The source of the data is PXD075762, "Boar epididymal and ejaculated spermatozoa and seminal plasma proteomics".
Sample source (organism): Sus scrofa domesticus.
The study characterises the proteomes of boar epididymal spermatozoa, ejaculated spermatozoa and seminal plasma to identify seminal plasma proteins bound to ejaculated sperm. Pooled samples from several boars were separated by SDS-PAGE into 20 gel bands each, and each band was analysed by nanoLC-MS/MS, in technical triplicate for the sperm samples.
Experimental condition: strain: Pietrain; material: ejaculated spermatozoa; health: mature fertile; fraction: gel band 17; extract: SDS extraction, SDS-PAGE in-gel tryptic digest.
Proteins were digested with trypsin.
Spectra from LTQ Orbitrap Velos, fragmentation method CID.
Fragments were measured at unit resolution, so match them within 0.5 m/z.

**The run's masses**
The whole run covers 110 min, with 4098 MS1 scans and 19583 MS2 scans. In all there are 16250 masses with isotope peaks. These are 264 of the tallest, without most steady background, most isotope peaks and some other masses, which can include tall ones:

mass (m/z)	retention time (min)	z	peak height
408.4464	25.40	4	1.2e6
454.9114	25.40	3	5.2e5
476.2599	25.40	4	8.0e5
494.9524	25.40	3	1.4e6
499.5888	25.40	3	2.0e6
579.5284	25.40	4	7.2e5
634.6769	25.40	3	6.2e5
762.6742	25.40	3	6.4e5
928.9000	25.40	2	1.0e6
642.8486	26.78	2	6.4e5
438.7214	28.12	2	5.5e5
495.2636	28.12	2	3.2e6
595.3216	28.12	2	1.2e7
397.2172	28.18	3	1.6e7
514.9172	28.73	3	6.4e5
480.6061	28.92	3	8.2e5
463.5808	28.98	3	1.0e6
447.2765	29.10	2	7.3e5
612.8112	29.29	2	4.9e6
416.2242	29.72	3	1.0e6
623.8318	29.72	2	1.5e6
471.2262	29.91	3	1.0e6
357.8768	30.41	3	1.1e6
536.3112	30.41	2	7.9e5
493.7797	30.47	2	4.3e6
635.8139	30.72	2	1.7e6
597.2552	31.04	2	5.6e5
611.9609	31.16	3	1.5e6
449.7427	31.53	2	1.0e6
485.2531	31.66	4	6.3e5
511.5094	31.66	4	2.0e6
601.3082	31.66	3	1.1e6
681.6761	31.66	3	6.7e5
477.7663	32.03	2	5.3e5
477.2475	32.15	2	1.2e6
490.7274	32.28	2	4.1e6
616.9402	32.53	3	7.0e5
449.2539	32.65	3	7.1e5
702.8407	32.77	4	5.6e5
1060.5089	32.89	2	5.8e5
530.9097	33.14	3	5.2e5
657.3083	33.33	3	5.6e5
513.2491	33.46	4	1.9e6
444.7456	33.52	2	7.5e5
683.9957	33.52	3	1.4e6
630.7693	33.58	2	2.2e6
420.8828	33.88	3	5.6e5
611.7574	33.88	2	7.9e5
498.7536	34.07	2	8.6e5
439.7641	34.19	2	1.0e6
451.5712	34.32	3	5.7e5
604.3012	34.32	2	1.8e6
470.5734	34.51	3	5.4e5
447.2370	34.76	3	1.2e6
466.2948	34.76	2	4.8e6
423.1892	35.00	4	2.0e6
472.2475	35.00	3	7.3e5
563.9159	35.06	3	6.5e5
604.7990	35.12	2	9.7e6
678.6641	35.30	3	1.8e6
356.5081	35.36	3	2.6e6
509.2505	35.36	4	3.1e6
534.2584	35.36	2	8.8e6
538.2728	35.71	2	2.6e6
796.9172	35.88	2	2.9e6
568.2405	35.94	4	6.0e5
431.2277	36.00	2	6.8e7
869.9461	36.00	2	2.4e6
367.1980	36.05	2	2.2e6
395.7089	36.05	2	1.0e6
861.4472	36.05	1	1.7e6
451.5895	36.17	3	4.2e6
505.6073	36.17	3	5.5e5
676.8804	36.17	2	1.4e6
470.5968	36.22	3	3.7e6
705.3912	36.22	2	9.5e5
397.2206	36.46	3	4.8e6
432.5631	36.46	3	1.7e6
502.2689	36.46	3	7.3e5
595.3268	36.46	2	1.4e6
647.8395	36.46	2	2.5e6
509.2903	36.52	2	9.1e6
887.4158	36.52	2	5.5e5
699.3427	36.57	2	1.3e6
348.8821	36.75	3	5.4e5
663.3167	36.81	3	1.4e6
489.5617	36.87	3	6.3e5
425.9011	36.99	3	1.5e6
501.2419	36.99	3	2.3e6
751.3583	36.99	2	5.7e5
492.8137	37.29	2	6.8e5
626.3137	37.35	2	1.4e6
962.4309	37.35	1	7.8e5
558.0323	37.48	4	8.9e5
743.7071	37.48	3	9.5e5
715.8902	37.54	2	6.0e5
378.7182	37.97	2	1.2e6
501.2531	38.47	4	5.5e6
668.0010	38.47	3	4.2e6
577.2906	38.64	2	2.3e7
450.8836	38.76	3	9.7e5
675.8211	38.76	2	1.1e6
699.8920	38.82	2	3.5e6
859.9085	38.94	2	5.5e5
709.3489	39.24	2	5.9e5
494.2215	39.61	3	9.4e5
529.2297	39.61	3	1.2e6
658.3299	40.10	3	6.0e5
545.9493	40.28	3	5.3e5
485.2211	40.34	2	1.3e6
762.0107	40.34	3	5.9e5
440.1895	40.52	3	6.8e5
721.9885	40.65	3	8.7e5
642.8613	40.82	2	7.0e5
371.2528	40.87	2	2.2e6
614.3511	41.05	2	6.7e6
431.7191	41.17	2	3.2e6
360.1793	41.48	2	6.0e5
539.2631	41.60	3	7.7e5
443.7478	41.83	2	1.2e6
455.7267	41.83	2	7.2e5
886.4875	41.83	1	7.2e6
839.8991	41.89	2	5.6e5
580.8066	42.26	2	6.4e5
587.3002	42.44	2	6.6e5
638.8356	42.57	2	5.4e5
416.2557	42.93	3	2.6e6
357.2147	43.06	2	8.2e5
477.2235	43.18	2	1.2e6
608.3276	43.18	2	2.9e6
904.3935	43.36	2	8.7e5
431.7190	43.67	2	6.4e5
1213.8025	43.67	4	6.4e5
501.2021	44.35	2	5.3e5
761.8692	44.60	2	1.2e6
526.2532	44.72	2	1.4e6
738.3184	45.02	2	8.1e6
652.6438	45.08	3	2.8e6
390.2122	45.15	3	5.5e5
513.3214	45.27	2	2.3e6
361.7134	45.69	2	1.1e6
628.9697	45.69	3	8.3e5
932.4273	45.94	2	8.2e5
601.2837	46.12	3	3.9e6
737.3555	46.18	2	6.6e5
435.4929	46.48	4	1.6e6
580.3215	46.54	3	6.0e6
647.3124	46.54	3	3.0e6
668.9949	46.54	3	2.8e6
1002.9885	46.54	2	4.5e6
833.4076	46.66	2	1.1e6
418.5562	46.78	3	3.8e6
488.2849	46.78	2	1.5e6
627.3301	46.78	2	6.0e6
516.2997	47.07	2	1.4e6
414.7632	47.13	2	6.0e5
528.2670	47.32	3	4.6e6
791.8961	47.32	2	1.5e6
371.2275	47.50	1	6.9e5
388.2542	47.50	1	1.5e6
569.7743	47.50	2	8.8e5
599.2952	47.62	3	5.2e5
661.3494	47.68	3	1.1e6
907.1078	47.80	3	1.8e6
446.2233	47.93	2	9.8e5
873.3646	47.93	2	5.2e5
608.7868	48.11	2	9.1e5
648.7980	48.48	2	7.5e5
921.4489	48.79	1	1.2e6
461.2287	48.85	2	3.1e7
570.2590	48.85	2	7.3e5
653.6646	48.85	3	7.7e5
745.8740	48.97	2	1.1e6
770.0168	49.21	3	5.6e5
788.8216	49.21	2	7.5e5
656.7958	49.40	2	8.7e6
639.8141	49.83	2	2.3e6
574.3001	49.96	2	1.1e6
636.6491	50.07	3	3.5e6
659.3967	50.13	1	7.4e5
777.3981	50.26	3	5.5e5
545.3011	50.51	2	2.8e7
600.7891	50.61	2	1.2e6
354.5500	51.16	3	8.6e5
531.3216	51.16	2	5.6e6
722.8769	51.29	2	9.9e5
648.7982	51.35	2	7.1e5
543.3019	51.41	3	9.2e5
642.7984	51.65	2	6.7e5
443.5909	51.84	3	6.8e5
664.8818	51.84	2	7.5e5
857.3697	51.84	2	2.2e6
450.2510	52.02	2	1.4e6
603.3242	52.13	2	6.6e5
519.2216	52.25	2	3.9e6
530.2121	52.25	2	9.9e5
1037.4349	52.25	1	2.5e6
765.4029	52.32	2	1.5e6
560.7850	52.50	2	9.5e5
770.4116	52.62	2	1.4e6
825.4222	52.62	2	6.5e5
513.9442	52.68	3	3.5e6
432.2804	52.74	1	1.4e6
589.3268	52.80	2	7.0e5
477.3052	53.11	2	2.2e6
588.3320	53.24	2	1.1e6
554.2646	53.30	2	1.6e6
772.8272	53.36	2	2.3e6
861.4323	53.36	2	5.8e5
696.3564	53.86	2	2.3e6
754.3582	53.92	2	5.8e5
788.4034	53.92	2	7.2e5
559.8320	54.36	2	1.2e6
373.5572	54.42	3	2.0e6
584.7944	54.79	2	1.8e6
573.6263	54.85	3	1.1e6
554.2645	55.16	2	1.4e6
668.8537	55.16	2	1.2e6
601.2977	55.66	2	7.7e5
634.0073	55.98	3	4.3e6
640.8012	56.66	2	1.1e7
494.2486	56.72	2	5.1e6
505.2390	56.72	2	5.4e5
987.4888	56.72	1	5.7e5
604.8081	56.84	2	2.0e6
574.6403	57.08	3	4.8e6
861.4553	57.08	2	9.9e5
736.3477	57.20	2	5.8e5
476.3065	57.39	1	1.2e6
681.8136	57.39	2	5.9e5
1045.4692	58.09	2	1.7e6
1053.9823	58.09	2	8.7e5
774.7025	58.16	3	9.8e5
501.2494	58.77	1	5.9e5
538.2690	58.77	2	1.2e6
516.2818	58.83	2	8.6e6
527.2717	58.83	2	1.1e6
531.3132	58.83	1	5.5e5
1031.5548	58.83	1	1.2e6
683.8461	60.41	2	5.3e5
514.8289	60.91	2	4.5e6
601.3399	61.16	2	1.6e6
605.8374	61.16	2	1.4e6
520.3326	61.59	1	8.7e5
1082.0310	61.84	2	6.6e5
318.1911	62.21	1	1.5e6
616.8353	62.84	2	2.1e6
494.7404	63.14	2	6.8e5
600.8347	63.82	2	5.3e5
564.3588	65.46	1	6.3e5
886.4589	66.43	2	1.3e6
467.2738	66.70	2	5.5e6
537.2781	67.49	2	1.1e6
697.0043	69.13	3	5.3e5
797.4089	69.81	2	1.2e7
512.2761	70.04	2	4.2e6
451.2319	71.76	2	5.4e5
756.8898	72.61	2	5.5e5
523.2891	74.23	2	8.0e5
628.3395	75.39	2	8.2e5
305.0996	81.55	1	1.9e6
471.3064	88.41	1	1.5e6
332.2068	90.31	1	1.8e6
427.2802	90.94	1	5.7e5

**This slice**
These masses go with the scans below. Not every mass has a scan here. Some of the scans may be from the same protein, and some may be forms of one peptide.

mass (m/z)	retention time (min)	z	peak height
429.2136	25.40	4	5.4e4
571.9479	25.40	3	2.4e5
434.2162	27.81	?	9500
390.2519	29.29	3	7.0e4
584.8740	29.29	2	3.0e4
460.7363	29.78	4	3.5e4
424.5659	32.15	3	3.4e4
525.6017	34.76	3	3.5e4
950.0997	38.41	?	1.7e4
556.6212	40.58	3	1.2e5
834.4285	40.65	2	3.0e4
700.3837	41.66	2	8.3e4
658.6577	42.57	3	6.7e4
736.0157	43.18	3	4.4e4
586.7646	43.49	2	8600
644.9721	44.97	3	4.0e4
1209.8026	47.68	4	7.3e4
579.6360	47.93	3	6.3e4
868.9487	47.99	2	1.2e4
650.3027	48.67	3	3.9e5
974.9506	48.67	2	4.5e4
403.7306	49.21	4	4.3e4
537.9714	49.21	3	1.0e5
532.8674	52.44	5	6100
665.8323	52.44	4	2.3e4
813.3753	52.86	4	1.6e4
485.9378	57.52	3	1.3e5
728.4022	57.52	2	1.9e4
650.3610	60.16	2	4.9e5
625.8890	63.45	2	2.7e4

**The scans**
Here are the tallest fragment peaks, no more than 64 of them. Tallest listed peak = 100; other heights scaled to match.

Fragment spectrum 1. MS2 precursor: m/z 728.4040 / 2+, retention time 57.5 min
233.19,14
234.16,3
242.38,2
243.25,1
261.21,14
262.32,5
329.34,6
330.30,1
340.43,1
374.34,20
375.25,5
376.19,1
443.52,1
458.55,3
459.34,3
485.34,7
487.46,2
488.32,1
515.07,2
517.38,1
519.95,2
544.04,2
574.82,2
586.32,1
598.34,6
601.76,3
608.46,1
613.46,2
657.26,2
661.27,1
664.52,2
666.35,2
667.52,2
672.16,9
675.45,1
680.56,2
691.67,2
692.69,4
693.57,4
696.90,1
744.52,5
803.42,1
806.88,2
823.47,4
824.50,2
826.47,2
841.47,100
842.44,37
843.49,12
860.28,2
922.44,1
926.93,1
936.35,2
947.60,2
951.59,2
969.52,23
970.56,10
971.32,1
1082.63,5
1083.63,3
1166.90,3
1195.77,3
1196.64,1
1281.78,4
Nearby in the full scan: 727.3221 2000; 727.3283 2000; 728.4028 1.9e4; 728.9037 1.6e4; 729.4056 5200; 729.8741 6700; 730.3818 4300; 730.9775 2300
Match: LFIIKPSGFYDR (near certain)
Protein: NADH dehydrogenase [ubiquinone] 1 beta subcomplex subunit 5, mitochondrial (NDUFB5, A0A8D0U647)
Assignments: 233.19 -> a(2), 261.21 -> b(2), 374.34 -> b(3), 375.25 -> b(3) iso1, 459.34 -> a(4), 485.34 -> y(8)²⁺, 487.46 -> b(4), 672.16 -> y(11)²⁺, 744.52 -> y(6), 823.47 -> y(7)-H2O, 841.47 -> y(7), 842.44 -> y(7) iso1, 951.59 -> y(8)-H2O, 969.52 -> y(8), 970.56 -> y(8) iso1, 1082.63 -> y(9), 1083.63 -> y(9) iso1, 1166.90 -> b(10), 1195.77 -> y(10), 1196.64 -> y(10) iso1, 1281.78 -> b(11)

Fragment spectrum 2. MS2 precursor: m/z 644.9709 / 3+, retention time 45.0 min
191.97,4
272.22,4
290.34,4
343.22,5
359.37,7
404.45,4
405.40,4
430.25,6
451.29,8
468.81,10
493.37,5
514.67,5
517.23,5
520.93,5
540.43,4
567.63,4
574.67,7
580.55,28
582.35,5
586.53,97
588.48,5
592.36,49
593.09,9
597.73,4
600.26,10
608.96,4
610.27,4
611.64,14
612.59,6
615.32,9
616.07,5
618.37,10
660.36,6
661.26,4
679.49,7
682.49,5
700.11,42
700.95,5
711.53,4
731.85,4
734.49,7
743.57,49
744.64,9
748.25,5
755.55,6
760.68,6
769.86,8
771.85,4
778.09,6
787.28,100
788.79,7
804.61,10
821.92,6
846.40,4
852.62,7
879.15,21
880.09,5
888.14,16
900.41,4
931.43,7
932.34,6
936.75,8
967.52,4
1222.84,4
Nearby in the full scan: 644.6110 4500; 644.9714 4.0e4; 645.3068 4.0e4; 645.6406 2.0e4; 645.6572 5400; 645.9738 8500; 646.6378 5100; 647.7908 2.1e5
Match: ASW(+31.99)SSLSMDEKVELYR (toss-up); else ASWSSLSM(+31.99)DEKVELYR (long shot)
Protein: Cytochrome c oxidase subunit 4 (COX4I1, A0A5G2QPD2)
Assignments (first sequence): 359.37 -> b(3)-H2O, 451.29 -> y(3), 468.81 -> y(7)²⁺, 580.55 -> y(4), 586.53 -> y(14)-H2O³⁺, 679.49 -> y(5), 879.15 -> y(14)-H2O²⁺, 888.14 -> y(14)²⁺, 936.75 -> y(7)

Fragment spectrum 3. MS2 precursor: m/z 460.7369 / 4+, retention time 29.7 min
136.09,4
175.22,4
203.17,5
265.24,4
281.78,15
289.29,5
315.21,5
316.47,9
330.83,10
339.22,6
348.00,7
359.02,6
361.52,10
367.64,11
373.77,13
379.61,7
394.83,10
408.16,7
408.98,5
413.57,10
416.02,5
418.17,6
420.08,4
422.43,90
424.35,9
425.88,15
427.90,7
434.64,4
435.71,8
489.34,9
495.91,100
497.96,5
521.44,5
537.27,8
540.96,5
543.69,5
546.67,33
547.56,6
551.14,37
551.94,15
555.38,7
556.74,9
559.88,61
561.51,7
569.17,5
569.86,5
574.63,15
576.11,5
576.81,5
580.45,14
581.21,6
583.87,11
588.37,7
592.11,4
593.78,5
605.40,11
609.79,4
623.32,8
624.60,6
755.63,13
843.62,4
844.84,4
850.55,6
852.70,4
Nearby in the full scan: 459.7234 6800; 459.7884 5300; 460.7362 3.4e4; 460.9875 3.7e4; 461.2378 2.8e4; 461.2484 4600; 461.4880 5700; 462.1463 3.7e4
Match: TTKYEVQFPAEKENR (near certain)
Protein: Sperm acrosome associated 7 (SPACA7, A0A287AFA6)
Assignments: 136.09 -> imm. Y, 203.17 -> b(2), 289.29 -> y(2), 373.77 -> y(9)³⁺ or y(6)²⁺, 418.17 -> y(3), 422.43 -> y(7)²⁺, 425.88 -> b(7)²⁺, 495.91 -> y(8)²⁺, 546.67 -> y(13)³⁺, 559.88 -> y(9)²⁺, 580.45 -> y(14)³⁺, 605.40 -> b(5)-H2O, 623.32 -> b(5), 755.63 -> y(12)²⁺, 850.55 -> b(7)

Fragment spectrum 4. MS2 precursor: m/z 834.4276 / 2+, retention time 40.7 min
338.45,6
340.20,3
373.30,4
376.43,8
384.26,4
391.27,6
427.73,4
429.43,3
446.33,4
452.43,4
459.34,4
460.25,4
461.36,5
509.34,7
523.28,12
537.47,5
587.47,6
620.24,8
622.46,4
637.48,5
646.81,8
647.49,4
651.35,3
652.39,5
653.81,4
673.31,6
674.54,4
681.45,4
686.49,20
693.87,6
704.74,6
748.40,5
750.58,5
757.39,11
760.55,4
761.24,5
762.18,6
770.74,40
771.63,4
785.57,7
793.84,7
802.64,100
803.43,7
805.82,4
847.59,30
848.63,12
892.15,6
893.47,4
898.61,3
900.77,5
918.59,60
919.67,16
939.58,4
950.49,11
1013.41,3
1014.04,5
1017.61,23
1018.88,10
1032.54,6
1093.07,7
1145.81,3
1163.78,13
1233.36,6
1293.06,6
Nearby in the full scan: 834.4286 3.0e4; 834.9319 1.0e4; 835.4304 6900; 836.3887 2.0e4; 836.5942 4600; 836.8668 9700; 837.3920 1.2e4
Match: M(+15.99)LDM(+15.99)KVAPIQGFSAK (near certain)
Protein: Cytochrome c oxidase subunit 4 (COX4I1, A0A5G2QPD2)
Assignments: 452.43 -> y(4), 509.34 -> y(5), 523.28 -> b(4), 637.48 -> y(6), 651.35 -> b(5), 847.59 -> y(8), 848.63 -> y(8) iso1, 918.59 -> y(9), 919.67 -> y(9) iso1, 1017.61 -> y(10), 1145.81 -> y(11)

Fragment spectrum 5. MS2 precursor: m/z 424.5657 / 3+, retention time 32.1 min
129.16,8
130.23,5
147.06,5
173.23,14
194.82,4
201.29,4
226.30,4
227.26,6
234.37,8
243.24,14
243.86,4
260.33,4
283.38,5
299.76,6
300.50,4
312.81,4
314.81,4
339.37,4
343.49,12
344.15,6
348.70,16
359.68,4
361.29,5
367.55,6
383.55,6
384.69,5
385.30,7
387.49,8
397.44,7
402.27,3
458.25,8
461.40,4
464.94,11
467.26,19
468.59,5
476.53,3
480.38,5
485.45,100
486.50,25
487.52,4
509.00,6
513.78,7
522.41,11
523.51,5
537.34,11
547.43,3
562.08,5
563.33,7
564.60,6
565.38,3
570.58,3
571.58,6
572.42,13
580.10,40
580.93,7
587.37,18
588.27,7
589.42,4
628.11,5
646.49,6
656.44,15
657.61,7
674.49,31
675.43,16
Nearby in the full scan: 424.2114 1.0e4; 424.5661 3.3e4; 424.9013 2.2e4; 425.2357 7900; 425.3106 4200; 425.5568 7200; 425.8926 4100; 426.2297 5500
Match: (+42.01)-ADDKDSLPKLK (near certain)
Protein: SLC35A4 upstream open reading frame protein (LOC102167522, A0A8D1PDT0)
Assignments: 243.24 -> y(2)-NH3 or y(4)²⁺, 260.33 -> y(2), 343.49 -> y(6)²⁺, 344.15 -> b(3), 348.70 -> y(9)³⁺, 464.94 -> y(8)²⁺, 485.45 -> y(4), 486.50 -> y(4) iso1, 522.41 -> y(9)²⁺, 580.10 -> y(10)²⁺, 587.37 -> b(5), 588.27 -> b(5) iso1, 656.44 -> b(6)-H2O, 657.61 -> b(6)-H2O iso1, 674.49 -> b(6), 675.43 -> b(6) iso1

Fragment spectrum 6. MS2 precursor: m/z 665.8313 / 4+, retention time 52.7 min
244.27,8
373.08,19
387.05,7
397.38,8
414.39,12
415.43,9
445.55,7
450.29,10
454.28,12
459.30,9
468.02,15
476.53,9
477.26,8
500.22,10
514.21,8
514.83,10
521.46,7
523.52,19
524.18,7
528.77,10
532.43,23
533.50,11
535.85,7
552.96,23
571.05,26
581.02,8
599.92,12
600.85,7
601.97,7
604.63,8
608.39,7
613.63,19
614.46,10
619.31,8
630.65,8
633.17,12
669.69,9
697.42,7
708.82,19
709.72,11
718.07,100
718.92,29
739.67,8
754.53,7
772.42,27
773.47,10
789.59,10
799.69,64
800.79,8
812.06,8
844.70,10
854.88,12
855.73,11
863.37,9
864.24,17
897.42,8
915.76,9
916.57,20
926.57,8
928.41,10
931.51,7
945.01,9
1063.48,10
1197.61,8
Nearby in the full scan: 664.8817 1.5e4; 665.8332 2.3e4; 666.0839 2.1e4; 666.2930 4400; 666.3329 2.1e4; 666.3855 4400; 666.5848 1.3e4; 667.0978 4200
Match: ARGDGPW(+31.99)YQYPTIDKALIDHSPK (likely)
Protein: NADH dehydrogenase [ubiquinone] 1 beta subcomplex subunit 5, mitochondrial (NDUFB5, A0A8D0U647), if the peptide is right
Assignments: 244.27 -> y(2), 450.29 -> y(4)-H2O, 468.02 -> y(4) or b(8)²⁺, 532.43 -> b(9)²⁺, 619.31 -> y(11)²⁺, 630.65 -> y(16)³⁺, 669.69 -> y(12)²⁺, 718.07 -> y(13)²⁺, 772.42 -> b(7), 773.47 -> b(7) iso1, 799.69 -> y(14)²⁺, 812.06 -> y(21)³⁺, 863.37 -> y(15)²⁺ or y(8)-NH3, 926.57 -> b(16)²⁺, 945.01 -> y(16)²⁺, 1063.48 -> b(9)

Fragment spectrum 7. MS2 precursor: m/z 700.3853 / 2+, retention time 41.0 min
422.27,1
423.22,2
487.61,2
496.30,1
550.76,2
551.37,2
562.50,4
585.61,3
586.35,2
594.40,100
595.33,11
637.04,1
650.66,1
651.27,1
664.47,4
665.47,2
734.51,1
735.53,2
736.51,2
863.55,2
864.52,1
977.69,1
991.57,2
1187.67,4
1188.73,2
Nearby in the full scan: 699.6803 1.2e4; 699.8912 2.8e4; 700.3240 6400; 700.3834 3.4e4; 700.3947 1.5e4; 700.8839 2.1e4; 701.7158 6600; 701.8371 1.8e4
Match: VIPVQQAIQM(+15.99)Q(+0.98)K (very likely); else VIPVQQAIQ(+0.98)M(+15.99)QK (long shot)
Protein: Uncharacterized protein (A0A8D0JYD7)
Assignments (first sequence): 423.22 -> y(3), 551.37 -> y(4), 594.40 -> y(10)²⁺, 664.47 -> y(5), 736.51 -> b(7), 977.69 -> b(9), 991.57 -> y(8), 1187.67 -> y(10), 1188.73 -> y(10) iso1

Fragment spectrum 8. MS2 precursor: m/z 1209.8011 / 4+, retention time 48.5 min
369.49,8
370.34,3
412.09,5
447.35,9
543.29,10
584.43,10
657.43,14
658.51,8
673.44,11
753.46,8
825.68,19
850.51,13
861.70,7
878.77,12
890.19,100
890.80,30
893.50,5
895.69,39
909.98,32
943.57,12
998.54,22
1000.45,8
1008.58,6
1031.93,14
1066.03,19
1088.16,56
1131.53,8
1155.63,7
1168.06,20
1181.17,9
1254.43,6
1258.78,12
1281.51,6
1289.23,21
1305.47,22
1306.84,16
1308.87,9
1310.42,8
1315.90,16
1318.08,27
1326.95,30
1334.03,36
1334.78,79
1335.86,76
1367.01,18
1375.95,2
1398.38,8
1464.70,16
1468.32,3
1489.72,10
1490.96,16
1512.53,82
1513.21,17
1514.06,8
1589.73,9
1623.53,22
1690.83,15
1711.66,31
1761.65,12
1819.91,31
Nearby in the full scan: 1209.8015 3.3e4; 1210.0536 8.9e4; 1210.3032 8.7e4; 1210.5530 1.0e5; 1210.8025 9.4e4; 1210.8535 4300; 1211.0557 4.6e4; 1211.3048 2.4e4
Match: unidentified

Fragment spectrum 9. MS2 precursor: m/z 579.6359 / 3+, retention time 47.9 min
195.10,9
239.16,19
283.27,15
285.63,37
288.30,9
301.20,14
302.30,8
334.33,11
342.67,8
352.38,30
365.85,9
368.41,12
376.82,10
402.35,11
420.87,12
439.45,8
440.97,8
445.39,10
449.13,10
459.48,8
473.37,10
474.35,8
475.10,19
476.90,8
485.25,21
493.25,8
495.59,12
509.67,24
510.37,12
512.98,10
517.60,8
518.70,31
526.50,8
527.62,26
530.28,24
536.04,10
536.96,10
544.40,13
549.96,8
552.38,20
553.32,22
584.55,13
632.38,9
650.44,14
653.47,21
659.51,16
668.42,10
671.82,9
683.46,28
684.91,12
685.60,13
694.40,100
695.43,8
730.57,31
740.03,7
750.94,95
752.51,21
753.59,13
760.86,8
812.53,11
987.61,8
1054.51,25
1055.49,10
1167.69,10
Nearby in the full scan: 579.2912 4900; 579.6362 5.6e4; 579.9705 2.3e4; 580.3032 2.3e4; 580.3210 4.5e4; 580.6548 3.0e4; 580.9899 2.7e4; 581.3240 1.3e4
Match: DNAHLVSSTELPANLR (near certain)
Protein: Sperm acrosome associated 7 (SPACA7, A0A287AFA6)
Assignments: 285.63 -> y(5)²⁺, 288.30 -> y(2), 301.20 -> b(3), 402.35 -> y(3), 473.37 -> y(4), 518.70 -> b(10)-H2O²⁺, 544.40 -> y(10)²⁺, 552.38 -> y(5)-H2O, 553.32 -> y(5)-NH3, 584.55 -> b(11)²⁺, 632.38 -> b(6)-H2O, 650.44 -> b(6) or y(12)²⁺, 659.51 -> b(13)-H2O²⁺, 668.42 -> b(13)²⁺, 683.46 -> y(6), 812.53 -> y(7), 1054.51 -> b(10), 1055.49 -> b(10) iso1, 1167.69 -> b(11)

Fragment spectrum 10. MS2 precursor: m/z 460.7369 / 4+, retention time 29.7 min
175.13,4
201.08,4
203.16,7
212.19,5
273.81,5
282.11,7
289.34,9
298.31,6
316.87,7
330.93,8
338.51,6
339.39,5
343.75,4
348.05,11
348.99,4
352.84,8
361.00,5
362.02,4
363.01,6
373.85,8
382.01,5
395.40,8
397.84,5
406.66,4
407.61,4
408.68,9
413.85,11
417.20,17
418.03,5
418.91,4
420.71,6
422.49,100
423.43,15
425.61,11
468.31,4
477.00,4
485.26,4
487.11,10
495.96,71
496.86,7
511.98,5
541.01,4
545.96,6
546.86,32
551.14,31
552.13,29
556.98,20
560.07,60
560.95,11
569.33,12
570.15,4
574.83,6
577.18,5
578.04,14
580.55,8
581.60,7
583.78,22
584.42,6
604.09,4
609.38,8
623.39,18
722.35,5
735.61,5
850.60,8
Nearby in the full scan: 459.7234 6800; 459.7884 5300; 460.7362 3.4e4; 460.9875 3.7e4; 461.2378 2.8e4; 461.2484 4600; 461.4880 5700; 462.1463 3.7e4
The same precursor as scan 3 and at about the same time. The peaks in common include that scan's b(7), b(7)²⁺, y(2), y(7)²⁺, y(8)²⁺, y(9)²⁺, y(13)³⁺ and y(14)³⁺.
Match: TTKYEVQFPAEKENR (near certain)
Protein: Sperm acrosome associated 7 (SPACA7, A0A287AFA6)
Assignments: 203.16 -> b(2), 289.34 -> y(2), 422.49 -> y(7)²⁺, 425.61 -> b(7)²⁺, 495.96 -> y(8)²⁺, 546.86 -> y(13)³⁺, 560.07 -> y(9)²⁺, 580.55 -> y(14)³⁺, 583.78 -> b(10)²⁺, 609.38 -> y(10)²⁺, 623.39 -> b(5), 722.35 -> b(6), 850.60 -> b(7)

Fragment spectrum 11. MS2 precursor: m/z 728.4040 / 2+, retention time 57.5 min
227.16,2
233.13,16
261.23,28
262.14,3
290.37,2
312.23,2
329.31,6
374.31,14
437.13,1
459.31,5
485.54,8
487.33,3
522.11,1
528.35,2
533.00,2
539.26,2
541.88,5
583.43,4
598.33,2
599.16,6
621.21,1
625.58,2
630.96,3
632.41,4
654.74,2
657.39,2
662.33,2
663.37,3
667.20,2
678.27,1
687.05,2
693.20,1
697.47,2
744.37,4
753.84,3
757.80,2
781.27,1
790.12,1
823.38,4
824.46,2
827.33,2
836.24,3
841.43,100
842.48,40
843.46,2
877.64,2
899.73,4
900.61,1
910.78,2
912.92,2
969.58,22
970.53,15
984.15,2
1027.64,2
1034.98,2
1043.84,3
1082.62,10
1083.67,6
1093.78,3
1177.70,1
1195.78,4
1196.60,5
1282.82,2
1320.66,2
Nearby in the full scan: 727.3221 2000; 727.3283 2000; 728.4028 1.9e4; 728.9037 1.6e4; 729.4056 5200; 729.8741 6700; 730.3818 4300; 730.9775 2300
The same precursor as scan 1 and at about the same time. Recurring here: that scan's b(3), b(4), y(6), y(7), y(8), y(8)²⁺, y(9) and y(10).
Match: LFIIKPSGFYDR (near certain)
Protein: NADH dehydrogenase [ubiquinone] 1 beta subcomplex subunit 5, mitochondrial (NDUFB5, A0A8D0U647)
Assignments: 233.13 -> a(2), 261.23 -> b(2), 374.31 -> b(3), 459.31 -> a(4), 485.54 -> y(8)²⁺, 487.33 -> b(4), 541.88 -> y(9)²⁺, 657.39 -> y(5), 744.37 -> y(6), 823.38 -> y(7)-H2O, 841.43 -> y(7), 842.48 -> y(7) iso1, 969.58 -> y(8), 970.53 -> y(8) iso1, 1082.62 -> y(9), 1083.67 -> y(9) iso1, 1195.78 -> y(10)

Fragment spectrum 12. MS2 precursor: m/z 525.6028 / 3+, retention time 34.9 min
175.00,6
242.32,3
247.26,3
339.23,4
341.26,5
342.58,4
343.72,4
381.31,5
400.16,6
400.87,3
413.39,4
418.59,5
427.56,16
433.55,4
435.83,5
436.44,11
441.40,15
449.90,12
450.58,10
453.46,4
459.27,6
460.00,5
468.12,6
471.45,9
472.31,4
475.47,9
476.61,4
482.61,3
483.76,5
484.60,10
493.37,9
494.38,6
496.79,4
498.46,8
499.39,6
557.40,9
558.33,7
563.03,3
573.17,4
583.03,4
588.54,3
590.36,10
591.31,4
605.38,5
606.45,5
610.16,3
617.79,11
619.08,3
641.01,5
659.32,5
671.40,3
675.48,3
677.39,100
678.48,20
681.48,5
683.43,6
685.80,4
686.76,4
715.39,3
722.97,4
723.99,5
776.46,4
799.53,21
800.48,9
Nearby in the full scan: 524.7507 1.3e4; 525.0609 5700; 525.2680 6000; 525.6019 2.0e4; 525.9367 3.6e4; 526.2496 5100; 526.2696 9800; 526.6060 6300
Match: KLVTDQNVSDNWR (near certain)
Protein: Low molecular weight phosphotyrosine protein phosphatase (ACP1, A0A8D1TEC2)
Assignments: 242.32 -> b(2), 341.26 -> b(3), 449.90 -> b(8)²⁺, 475.47 -> y(3), 476.61 -> y(3) iso1, 493.37 -> b(9)²⁺, 557.40 -> b(5), 590.36 -> y(4), 591.31 -> y(4) iso1, 617.79 -> y(10)²⁺, 659.32 -> y(5)-H2O, 677.39 -> y(5), 678.48 -> y(5) iso1, 723.99 -> y(12)²⁺, 776.46 -> y(6), 799.53 -> b(7), 800.48 -> b(7) iso1

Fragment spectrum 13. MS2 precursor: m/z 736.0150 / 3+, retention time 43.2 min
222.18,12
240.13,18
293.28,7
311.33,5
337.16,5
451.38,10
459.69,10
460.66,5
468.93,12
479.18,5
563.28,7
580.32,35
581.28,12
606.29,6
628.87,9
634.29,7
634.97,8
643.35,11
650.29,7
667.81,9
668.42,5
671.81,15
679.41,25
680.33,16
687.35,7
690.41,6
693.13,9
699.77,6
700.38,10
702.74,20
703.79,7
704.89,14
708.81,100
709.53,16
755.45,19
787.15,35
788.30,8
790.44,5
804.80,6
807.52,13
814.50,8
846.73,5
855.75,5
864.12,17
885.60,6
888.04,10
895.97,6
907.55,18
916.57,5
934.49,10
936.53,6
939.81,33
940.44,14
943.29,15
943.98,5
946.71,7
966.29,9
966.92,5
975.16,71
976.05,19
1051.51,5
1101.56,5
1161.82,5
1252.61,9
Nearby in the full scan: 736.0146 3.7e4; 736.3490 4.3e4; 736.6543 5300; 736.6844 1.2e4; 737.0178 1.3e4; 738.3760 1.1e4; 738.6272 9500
Match: EKASW(+31.99)SSLSM(+15.99)DEKVELYR (very likely)
Protein: Cytochrome c oxidase subunit 4 (COX4I1, A0A5G2QPD2)
Assignments: 240.13 -> b(2)-H2O, 311.33 -> b(3)-H2O, 451.38 -> y(3), 468.93 -> y(7)²⁺, 563.28 -> y(4)-NH3, 580.32 -> y(4), 581.28 -> y(4) iso1, 606.29 -> a(5), 634.29 -> b(5), 643.35 -> y(10)²⁺, 679.41 -> y(5), 755.45 -> b(13)-H2O²⁺, 787.15 -> y(13)²⁺, 807.52 -> y(6), 895.97 -> y(14)²⁺, 936.53 -> y(7), 939.81 -> y(15)²⁺, 975.16 -> y(16)²⁺, 1051.51 -> y(8), 1252.61 -> b(11)-H2O

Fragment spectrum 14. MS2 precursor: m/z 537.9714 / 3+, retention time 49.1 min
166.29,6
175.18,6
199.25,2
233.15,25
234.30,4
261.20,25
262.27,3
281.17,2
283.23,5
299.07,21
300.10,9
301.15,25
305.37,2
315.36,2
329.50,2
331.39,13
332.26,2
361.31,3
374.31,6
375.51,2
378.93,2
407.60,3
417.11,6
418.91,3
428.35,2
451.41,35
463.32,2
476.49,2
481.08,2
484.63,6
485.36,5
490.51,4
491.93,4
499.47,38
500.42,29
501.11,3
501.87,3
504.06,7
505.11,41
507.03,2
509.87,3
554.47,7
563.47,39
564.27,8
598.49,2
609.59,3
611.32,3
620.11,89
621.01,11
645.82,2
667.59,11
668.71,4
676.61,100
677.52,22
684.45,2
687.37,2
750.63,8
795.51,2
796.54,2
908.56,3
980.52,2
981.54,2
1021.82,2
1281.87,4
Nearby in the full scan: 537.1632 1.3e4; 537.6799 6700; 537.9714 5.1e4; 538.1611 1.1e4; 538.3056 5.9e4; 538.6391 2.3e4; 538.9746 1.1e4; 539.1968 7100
Against scan 1, this peptide measures about 156.10 Da heavier. Shared peaks include scan 1's b(2), b(3) and b(11). Shifted by that mass, divided by the ion's charge: scan 1's y(8)²⁺ to 563.47 (y(9)²⁺ here).
Match: LFIIKPSGFYDRR (near certain)
Protein: NADH dehydrogenase [ubiquinone] 1 beta subcomplex subunit 5, mitochondrial (NDUFB5, A0A8D0U647)
Assignments: 166.29 -> y(2)²⁺, 175.18 -> y(1), 233.15 -> a(2), 261.20 -> b(2), 301.15 -> y(7)³⁺, 305.37 -> y(4)²⁺, 331.39 -> y(2), 374.31 -> b(3), 375.51 -> b(3) iso1, 378.93 -> y(5)²⁺, 499.47 -> y(8)²⁺, 563.47 -> y(9)²⁺, 598.49 -> b(5)-NH3, 620.11 -> y(10)²⁺, 667.59 -> y(11)-H2O²⁺, 676.61 -> y(11)²⁺, 1281.87 -> b(11)

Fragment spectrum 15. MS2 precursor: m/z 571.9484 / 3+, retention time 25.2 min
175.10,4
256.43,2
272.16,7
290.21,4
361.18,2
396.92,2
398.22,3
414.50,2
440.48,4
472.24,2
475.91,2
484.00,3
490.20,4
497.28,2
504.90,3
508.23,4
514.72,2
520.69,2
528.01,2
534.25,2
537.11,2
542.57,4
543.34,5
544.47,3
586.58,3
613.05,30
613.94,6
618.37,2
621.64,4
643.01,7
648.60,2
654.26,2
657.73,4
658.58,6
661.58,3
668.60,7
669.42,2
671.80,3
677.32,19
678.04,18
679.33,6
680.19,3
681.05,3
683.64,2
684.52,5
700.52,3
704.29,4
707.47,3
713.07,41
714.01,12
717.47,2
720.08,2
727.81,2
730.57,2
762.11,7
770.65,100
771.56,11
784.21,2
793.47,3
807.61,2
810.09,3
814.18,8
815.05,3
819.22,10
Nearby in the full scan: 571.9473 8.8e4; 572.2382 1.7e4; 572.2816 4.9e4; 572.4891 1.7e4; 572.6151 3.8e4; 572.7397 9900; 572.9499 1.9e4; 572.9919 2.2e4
Match: SSDAESEESLHKLGPK (near certain)
Protein: Cylicin N-terminal domain-containing protein (A0A8D2C4V7)
Assignments: 175.10 -> b(2), 290.21 -> b(3), 440.48 -> y(8)²⁺, 490.20 -> b(5), 504.90 -> y(9)²⁺, 613.05 -> y(11)²⁺, 677.32 -> y(12)²⁺, 679.33 -> y(6), 680.19 -> y(6) iso1, 713.07 -> y(13)²⁺, 770.65 -> y(14)²⁺

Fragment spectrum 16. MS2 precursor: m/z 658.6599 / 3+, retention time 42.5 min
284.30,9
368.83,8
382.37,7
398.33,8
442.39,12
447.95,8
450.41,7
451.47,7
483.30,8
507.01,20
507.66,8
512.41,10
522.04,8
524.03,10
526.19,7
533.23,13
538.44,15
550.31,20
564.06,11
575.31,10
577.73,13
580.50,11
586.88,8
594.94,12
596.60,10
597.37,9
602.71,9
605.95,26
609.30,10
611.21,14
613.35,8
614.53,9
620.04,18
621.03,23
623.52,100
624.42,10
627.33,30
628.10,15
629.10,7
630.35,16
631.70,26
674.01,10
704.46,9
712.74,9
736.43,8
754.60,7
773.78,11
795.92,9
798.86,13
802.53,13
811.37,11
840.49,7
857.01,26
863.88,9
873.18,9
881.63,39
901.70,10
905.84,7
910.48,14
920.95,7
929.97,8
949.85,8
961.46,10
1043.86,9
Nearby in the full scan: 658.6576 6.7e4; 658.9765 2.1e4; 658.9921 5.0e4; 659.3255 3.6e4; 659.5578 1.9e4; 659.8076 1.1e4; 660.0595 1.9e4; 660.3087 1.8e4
Match: no peptide assigned

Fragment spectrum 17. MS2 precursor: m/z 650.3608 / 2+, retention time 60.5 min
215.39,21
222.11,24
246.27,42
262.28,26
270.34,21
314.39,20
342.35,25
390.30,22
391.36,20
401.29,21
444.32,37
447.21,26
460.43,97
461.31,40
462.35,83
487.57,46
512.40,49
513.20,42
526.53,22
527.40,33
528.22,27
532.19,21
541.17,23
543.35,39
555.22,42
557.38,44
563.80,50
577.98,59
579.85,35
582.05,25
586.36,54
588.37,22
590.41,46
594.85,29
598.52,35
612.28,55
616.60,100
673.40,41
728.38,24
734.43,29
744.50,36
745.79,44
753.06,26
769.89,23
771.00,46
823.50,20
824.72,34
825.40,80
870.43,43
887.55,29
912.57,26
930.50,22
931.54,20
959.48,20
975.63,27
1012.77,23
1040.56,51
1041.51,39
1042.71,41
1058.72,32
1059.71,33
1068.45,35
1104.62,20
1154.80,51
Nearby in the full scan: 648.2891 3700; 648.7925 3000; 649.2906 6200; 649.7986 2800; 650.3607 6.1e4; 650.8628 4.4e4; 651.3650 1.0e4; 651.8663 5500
Match: unknown

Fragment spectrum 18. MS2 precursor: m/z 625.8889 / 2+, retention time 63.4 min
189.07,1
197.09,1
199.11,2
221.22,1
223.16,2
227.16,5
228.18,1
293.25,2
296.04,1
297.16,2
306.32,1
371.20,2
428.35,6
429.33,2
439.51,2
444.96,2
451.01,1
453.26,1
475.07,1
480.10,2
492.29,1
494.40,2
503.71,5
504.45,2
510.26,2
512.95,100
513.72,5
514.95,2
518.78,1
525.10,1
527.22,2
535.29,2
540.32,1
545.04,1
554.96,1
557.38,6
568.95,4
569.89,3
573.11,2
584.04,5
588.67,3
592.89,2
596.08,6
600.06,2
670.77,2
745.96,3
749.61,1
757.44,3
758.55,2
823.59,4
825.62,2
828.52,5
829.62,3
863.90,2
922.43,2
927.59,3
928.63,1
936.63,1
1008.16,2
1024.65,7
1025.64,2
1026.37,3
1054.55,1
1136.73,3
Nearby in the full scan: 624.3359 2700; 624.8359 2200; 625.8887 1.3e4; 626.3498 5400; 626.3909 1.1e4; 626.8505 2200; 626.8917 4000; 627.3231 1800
Match: LLPVASIELPAK (near certain)
Protein: Sperm acrosome associated 7 (SPACA7, A0A287AFA6)
Assignments: 227.16 -> b(2), 297.16 -> y(3)-H2O, 428.35 -> y(4), 429.33 -> y(4) iso1, 494.40 -> b(5), 512.95 -> y(10)²⁺, 557.38 -> y(5), 757.44 -> y(7), 823.59 -> b(8), 828.52 -> y(8), 829.62 -> y(8) iso1, 927.59 -> y(9), 928.63 -> y(9) iso1, 1024.65 -> y(10), 1025.64 -> y(10) iso1

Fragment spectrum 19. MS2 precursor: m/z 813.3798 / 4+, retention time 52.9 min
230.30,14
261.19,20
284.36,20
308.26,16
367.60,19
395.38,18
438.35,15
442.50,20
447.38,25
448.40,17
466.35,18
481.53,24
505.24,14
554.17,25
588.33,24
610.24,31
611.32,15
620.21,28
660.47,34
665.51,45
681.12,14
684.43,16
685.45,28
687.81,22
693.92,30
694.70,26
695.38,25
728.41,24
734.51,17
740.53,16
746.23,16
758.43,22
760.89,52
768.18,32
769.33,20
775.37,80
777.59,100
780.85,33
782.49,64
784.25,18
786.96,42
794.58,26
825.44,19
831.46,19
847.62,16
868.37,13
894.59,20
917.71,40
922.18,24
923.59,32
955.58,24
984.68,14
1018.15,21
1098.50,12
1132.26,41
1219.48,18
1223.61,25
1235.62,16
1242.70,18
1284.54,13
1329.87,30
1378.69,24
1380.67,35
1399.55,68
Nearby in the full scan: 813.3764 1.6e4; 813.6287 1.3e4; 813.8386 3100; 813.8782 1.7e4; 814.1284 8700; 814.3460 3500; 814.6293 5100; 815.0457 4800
Match: unassigned

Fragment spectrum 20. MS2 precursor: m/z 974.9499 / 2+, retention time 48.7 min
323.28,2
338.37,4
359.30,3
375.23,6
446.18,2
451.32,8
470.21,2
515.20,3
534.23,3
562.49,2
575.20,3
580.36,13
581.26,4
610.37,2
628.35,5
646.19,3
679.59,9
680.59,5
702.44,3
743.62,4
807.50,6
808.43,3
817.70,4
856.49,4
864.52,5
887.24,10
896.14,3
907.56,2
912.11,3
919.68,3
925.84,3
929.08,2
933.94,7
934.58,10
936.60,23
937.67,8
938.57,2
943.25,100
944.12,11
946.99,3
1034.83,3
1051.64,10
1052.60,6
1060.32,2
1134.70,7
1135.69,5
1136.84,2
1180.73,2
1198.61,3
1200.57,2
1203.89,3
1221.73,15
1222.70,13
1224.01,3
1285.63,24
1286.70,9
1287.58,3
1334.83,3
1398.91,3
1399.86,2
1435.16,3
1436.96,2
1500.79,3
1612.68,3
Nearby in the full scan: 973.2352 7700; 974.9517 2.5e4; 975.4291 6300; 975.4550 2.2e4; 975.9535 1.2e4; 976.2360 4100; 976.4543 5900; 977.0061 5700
Compared with scan 13, this peptide measures about 257.14 Da lighter. The peaks in common include that scan's y(3), y(4), y(5), y(6), y(7), y(8) and y(14)²⁺.
Match: ASW(+31.99)SSLSM(+15.99)DEKVELYR (very likely)
Protein: Cytochrome c oxidase subunit 4 (COX4I1, A0A5G2QPD2)
Assignments: 338.37 -> y(2), 359.30 -> b(3)-H2O, 446.18 -> b(4)-H2O, 451.32 -> y(3), 580.36 -> y(4), 581.26 -> y(4) iso1, 679.59 -> y(5), 680.59 -> y(5) iso1, 807.50 -> y(6), 808.43 -> y(6) iso1, 887.24 -> y(14)-H2O²⁺, 896.14 -> y(14)²⁺, 936.60 -> y(7), 937.67 -> y(7) iso1, 1051.64 -> y(8), 1052.60 -> y(8) iso1, 1198.61 -> y(9), 1285.63 -> y(10), 1286.70 -> y(10) iso1

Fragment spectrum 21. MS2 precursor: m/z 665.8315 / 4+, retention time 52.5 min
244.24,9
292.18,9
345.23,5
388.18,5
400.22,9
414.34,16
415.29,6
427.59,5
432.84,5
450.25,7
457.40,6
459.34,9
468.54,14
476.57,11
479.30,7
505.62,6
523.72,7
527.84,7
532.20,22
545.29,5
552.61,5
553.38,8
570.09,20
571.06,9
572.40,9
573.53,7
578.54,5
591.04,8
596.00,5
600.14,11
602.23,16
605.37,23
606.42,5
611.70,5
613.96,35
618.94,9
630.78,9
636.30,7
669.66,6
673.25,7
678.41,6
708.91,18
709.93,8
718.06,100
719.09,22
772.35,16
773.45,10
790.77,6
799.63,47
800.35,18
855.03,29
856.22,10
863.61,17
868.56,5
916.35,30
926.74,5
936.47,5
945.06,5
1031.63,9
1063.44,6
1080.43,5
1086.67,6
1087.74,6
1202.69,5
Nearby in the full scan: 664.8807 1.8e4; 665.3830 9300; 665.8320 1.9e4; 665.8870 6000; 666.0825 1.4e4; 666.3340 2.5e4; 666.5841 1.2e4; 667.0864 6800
Match: ARGDGPW(+31.99)YQYPTIDKALIDHSPK (very likely)
Protein: NADH dehydrogenase [ubiquinone] 1 beta subcomplex subunit 5, mitochondrial (NDUFB5, A0A8D0U647)
Assignments: 244.24 -> y(2), 292.18 -> y(5)²⁺, 400.22 -> b(4), 450.25 -> y(4)-H2O, 457.40 -> b(5), 468.54 -> b(8)²⁺ or y(4), 532.20 -> b(9)²⁺, 613.96 -> b(10)²⁺, 618.94 -> y(11)²⁺, 669.66 -> y(12)²⁺, 678.41 -> y(6)-H2O, 708.91 -> y(13)-H2O²⁺, 718.06 -> y(13)²⁺, 772.35 -> b(7), 773.45 -> b(7) iso1, 799.63 -> y(14)²⁺, 863.61 -> y(15)²⁺, 926.74 -> b(16)²⁺, 945.06 -> y(16)²⁺, 1063.44 -> b(9)

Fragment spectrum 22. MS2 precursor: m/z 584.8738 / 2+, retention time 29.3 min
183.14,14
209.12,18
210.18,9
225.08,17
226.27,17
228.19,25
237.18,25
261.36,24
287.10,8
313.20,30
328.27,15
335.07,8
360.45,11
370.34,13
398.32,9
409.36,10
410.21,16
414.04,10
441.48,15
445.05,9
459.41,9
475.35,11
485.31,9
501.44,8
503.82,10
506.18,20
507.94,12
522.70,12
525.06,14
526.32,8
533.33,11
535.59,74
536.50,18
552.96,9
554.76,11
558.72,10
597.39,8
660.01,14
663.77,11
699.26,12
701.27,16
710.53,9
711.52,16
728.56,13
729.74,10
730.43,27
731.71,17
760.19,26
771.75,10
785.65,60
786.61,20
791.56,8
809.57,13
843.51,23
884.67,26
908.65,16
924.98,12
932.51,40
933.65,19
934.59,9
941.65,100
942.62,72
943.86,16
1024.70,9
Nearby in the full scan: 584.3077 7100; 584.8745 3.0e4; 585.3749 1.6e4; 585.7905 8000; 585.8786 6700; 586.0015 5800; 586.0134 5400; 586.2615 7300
Match: VKGVGGVIVVNK (near certain)
Protein: Isoaspartyl peptidase/L-asparaginase (ASRGL1, A0A4X1VGM4)
Assignments: 228.19 -> b(2), 261.36 -> y(2), 360.45 -> y(3), 441.48 -> b(5), 459.41 -> y(4), 535.59 -> y(11)²⁺, 597.39 -> b(7), 710.53 -> b(8), 728.56 -> y(7), 785.65 -> y(8), 786.61 -> y(8) iso1, 791.56 -> b(9)-H2O, 809.57 -> b(9), 884.67 -> y(9), 908.65 -> b(10), 941.65 -> y(10), 942.62 -> y(10) iso1

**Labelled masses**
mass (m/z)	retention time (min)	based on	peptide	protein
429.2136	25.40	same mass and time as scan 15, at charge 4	SSDAESEESLHKLGPK	Cylicin N-terminal domain-containing protein (A0A8D2C4V7)
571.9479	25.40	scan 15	SSDAESEESLHKLGPK	Cylicin N-terminal domain-containing protein (A0A8D2C4V7)
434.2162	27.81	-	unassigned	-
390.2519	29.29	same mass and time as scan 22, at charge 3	VKGVGGVIVVNK	ASRGL1
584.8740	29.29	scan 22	VKGVGGVIVVNK	ASRGL1
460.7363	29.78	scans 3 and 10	TTKYEVQFPAEKENR	SPACA7
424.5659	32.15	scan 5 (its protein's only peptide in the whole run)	(+42.01)-ADDKDSLPKLK	SLC35A4 upstream open reading frame protein (A0A8D1PDT0) (rests on one peptide)
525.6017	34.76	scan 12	KLVTDQNVSDNWR	ACP1
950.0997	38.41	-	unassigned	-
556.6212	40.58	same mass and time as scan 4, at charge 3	M(+15.99)LDM(+15.99)KVAPIQGFSAK	COX4I1
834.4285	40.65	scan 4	M(+15.99)LDM(+15.99)KVAPIQGFSAK	COX4I1
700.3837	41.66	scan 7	VIPVQQAIQM(+15.99)Q(+0.98)K (site uncertain)	Uncharacterized protein (A0A8D0JYD7)
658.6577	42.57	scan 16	unassigned	-
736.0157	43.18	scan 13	EKASW(+31.99)SSLSM(+15.99)DEKVELYR	COX4I1
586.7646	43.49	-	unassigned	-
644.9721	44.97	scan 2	ASW(+31.99)SSLSMDEKVELYR (site uncertain)	COX4I1
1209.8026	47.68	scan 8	unassigned	-
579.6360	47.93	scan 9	DNAHLVSSTELPANLR	SPACA7
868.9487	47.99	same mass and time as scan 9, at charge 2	DNAHLVSSTELPANLR	SPACA7
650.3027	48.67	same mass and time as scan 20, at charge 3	ASW(+31.99)SSLSM(+15.99)DEKVELYR	COX4I1
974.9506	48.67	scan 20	ASW(+31.99)SSLSM(+15.99)DEKVELYR	COX4I1
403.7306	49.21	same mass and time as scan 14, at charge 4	LFIIKPSGFYDRR	NDUFB5
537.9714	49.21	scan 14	LFIIKPSGFYDRR	NDUFB5
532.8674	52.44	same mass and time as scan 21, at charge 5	ARGDGPW(+31.99)YQYPTIDKALIDHSPK	NDUFB5
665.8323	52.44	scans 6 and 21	ARGDGPW(+31.99)YQYPTIDKALIDHSPK	NDUFB5
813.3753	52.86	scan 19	unassigned	-
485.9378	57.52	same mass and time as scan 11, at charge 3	LFIIKPSGFYDR	NDUFB5
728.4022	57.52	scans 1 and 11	LFIIKPSGFYDR	NDUFB5
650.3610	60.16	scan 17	unassigned	-
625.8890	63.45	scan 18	LLPVASIELPAK	SPACA7

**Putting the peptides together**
- Scans 1, 11, 14 and 21: 3 peptides of NADH dehydrogenase [ubiquinone] 1 beta subcomplex subunit 5, mitochondrial (NDUFB5, A0A8D0U647). These scans cover residues 54-66 and 162-184 of its 189 residues. Scan 6 may belong here too.
- Scans 2, 4, 13 and 20: 3 peptides of Cytochrome c oxidase subunit 4 (COX4I1, A0A5G2QPD2). These scans cover residues 100-117 and 179-193 of its 203 residues.
- Scans 3, 9, 10 and 18: 3 peptides of Sperm acrosome associated 7 (SPACA7, A0A287AFA6). These scans cover residues 190-201, 207-222 and 280-294 of its 353 residues.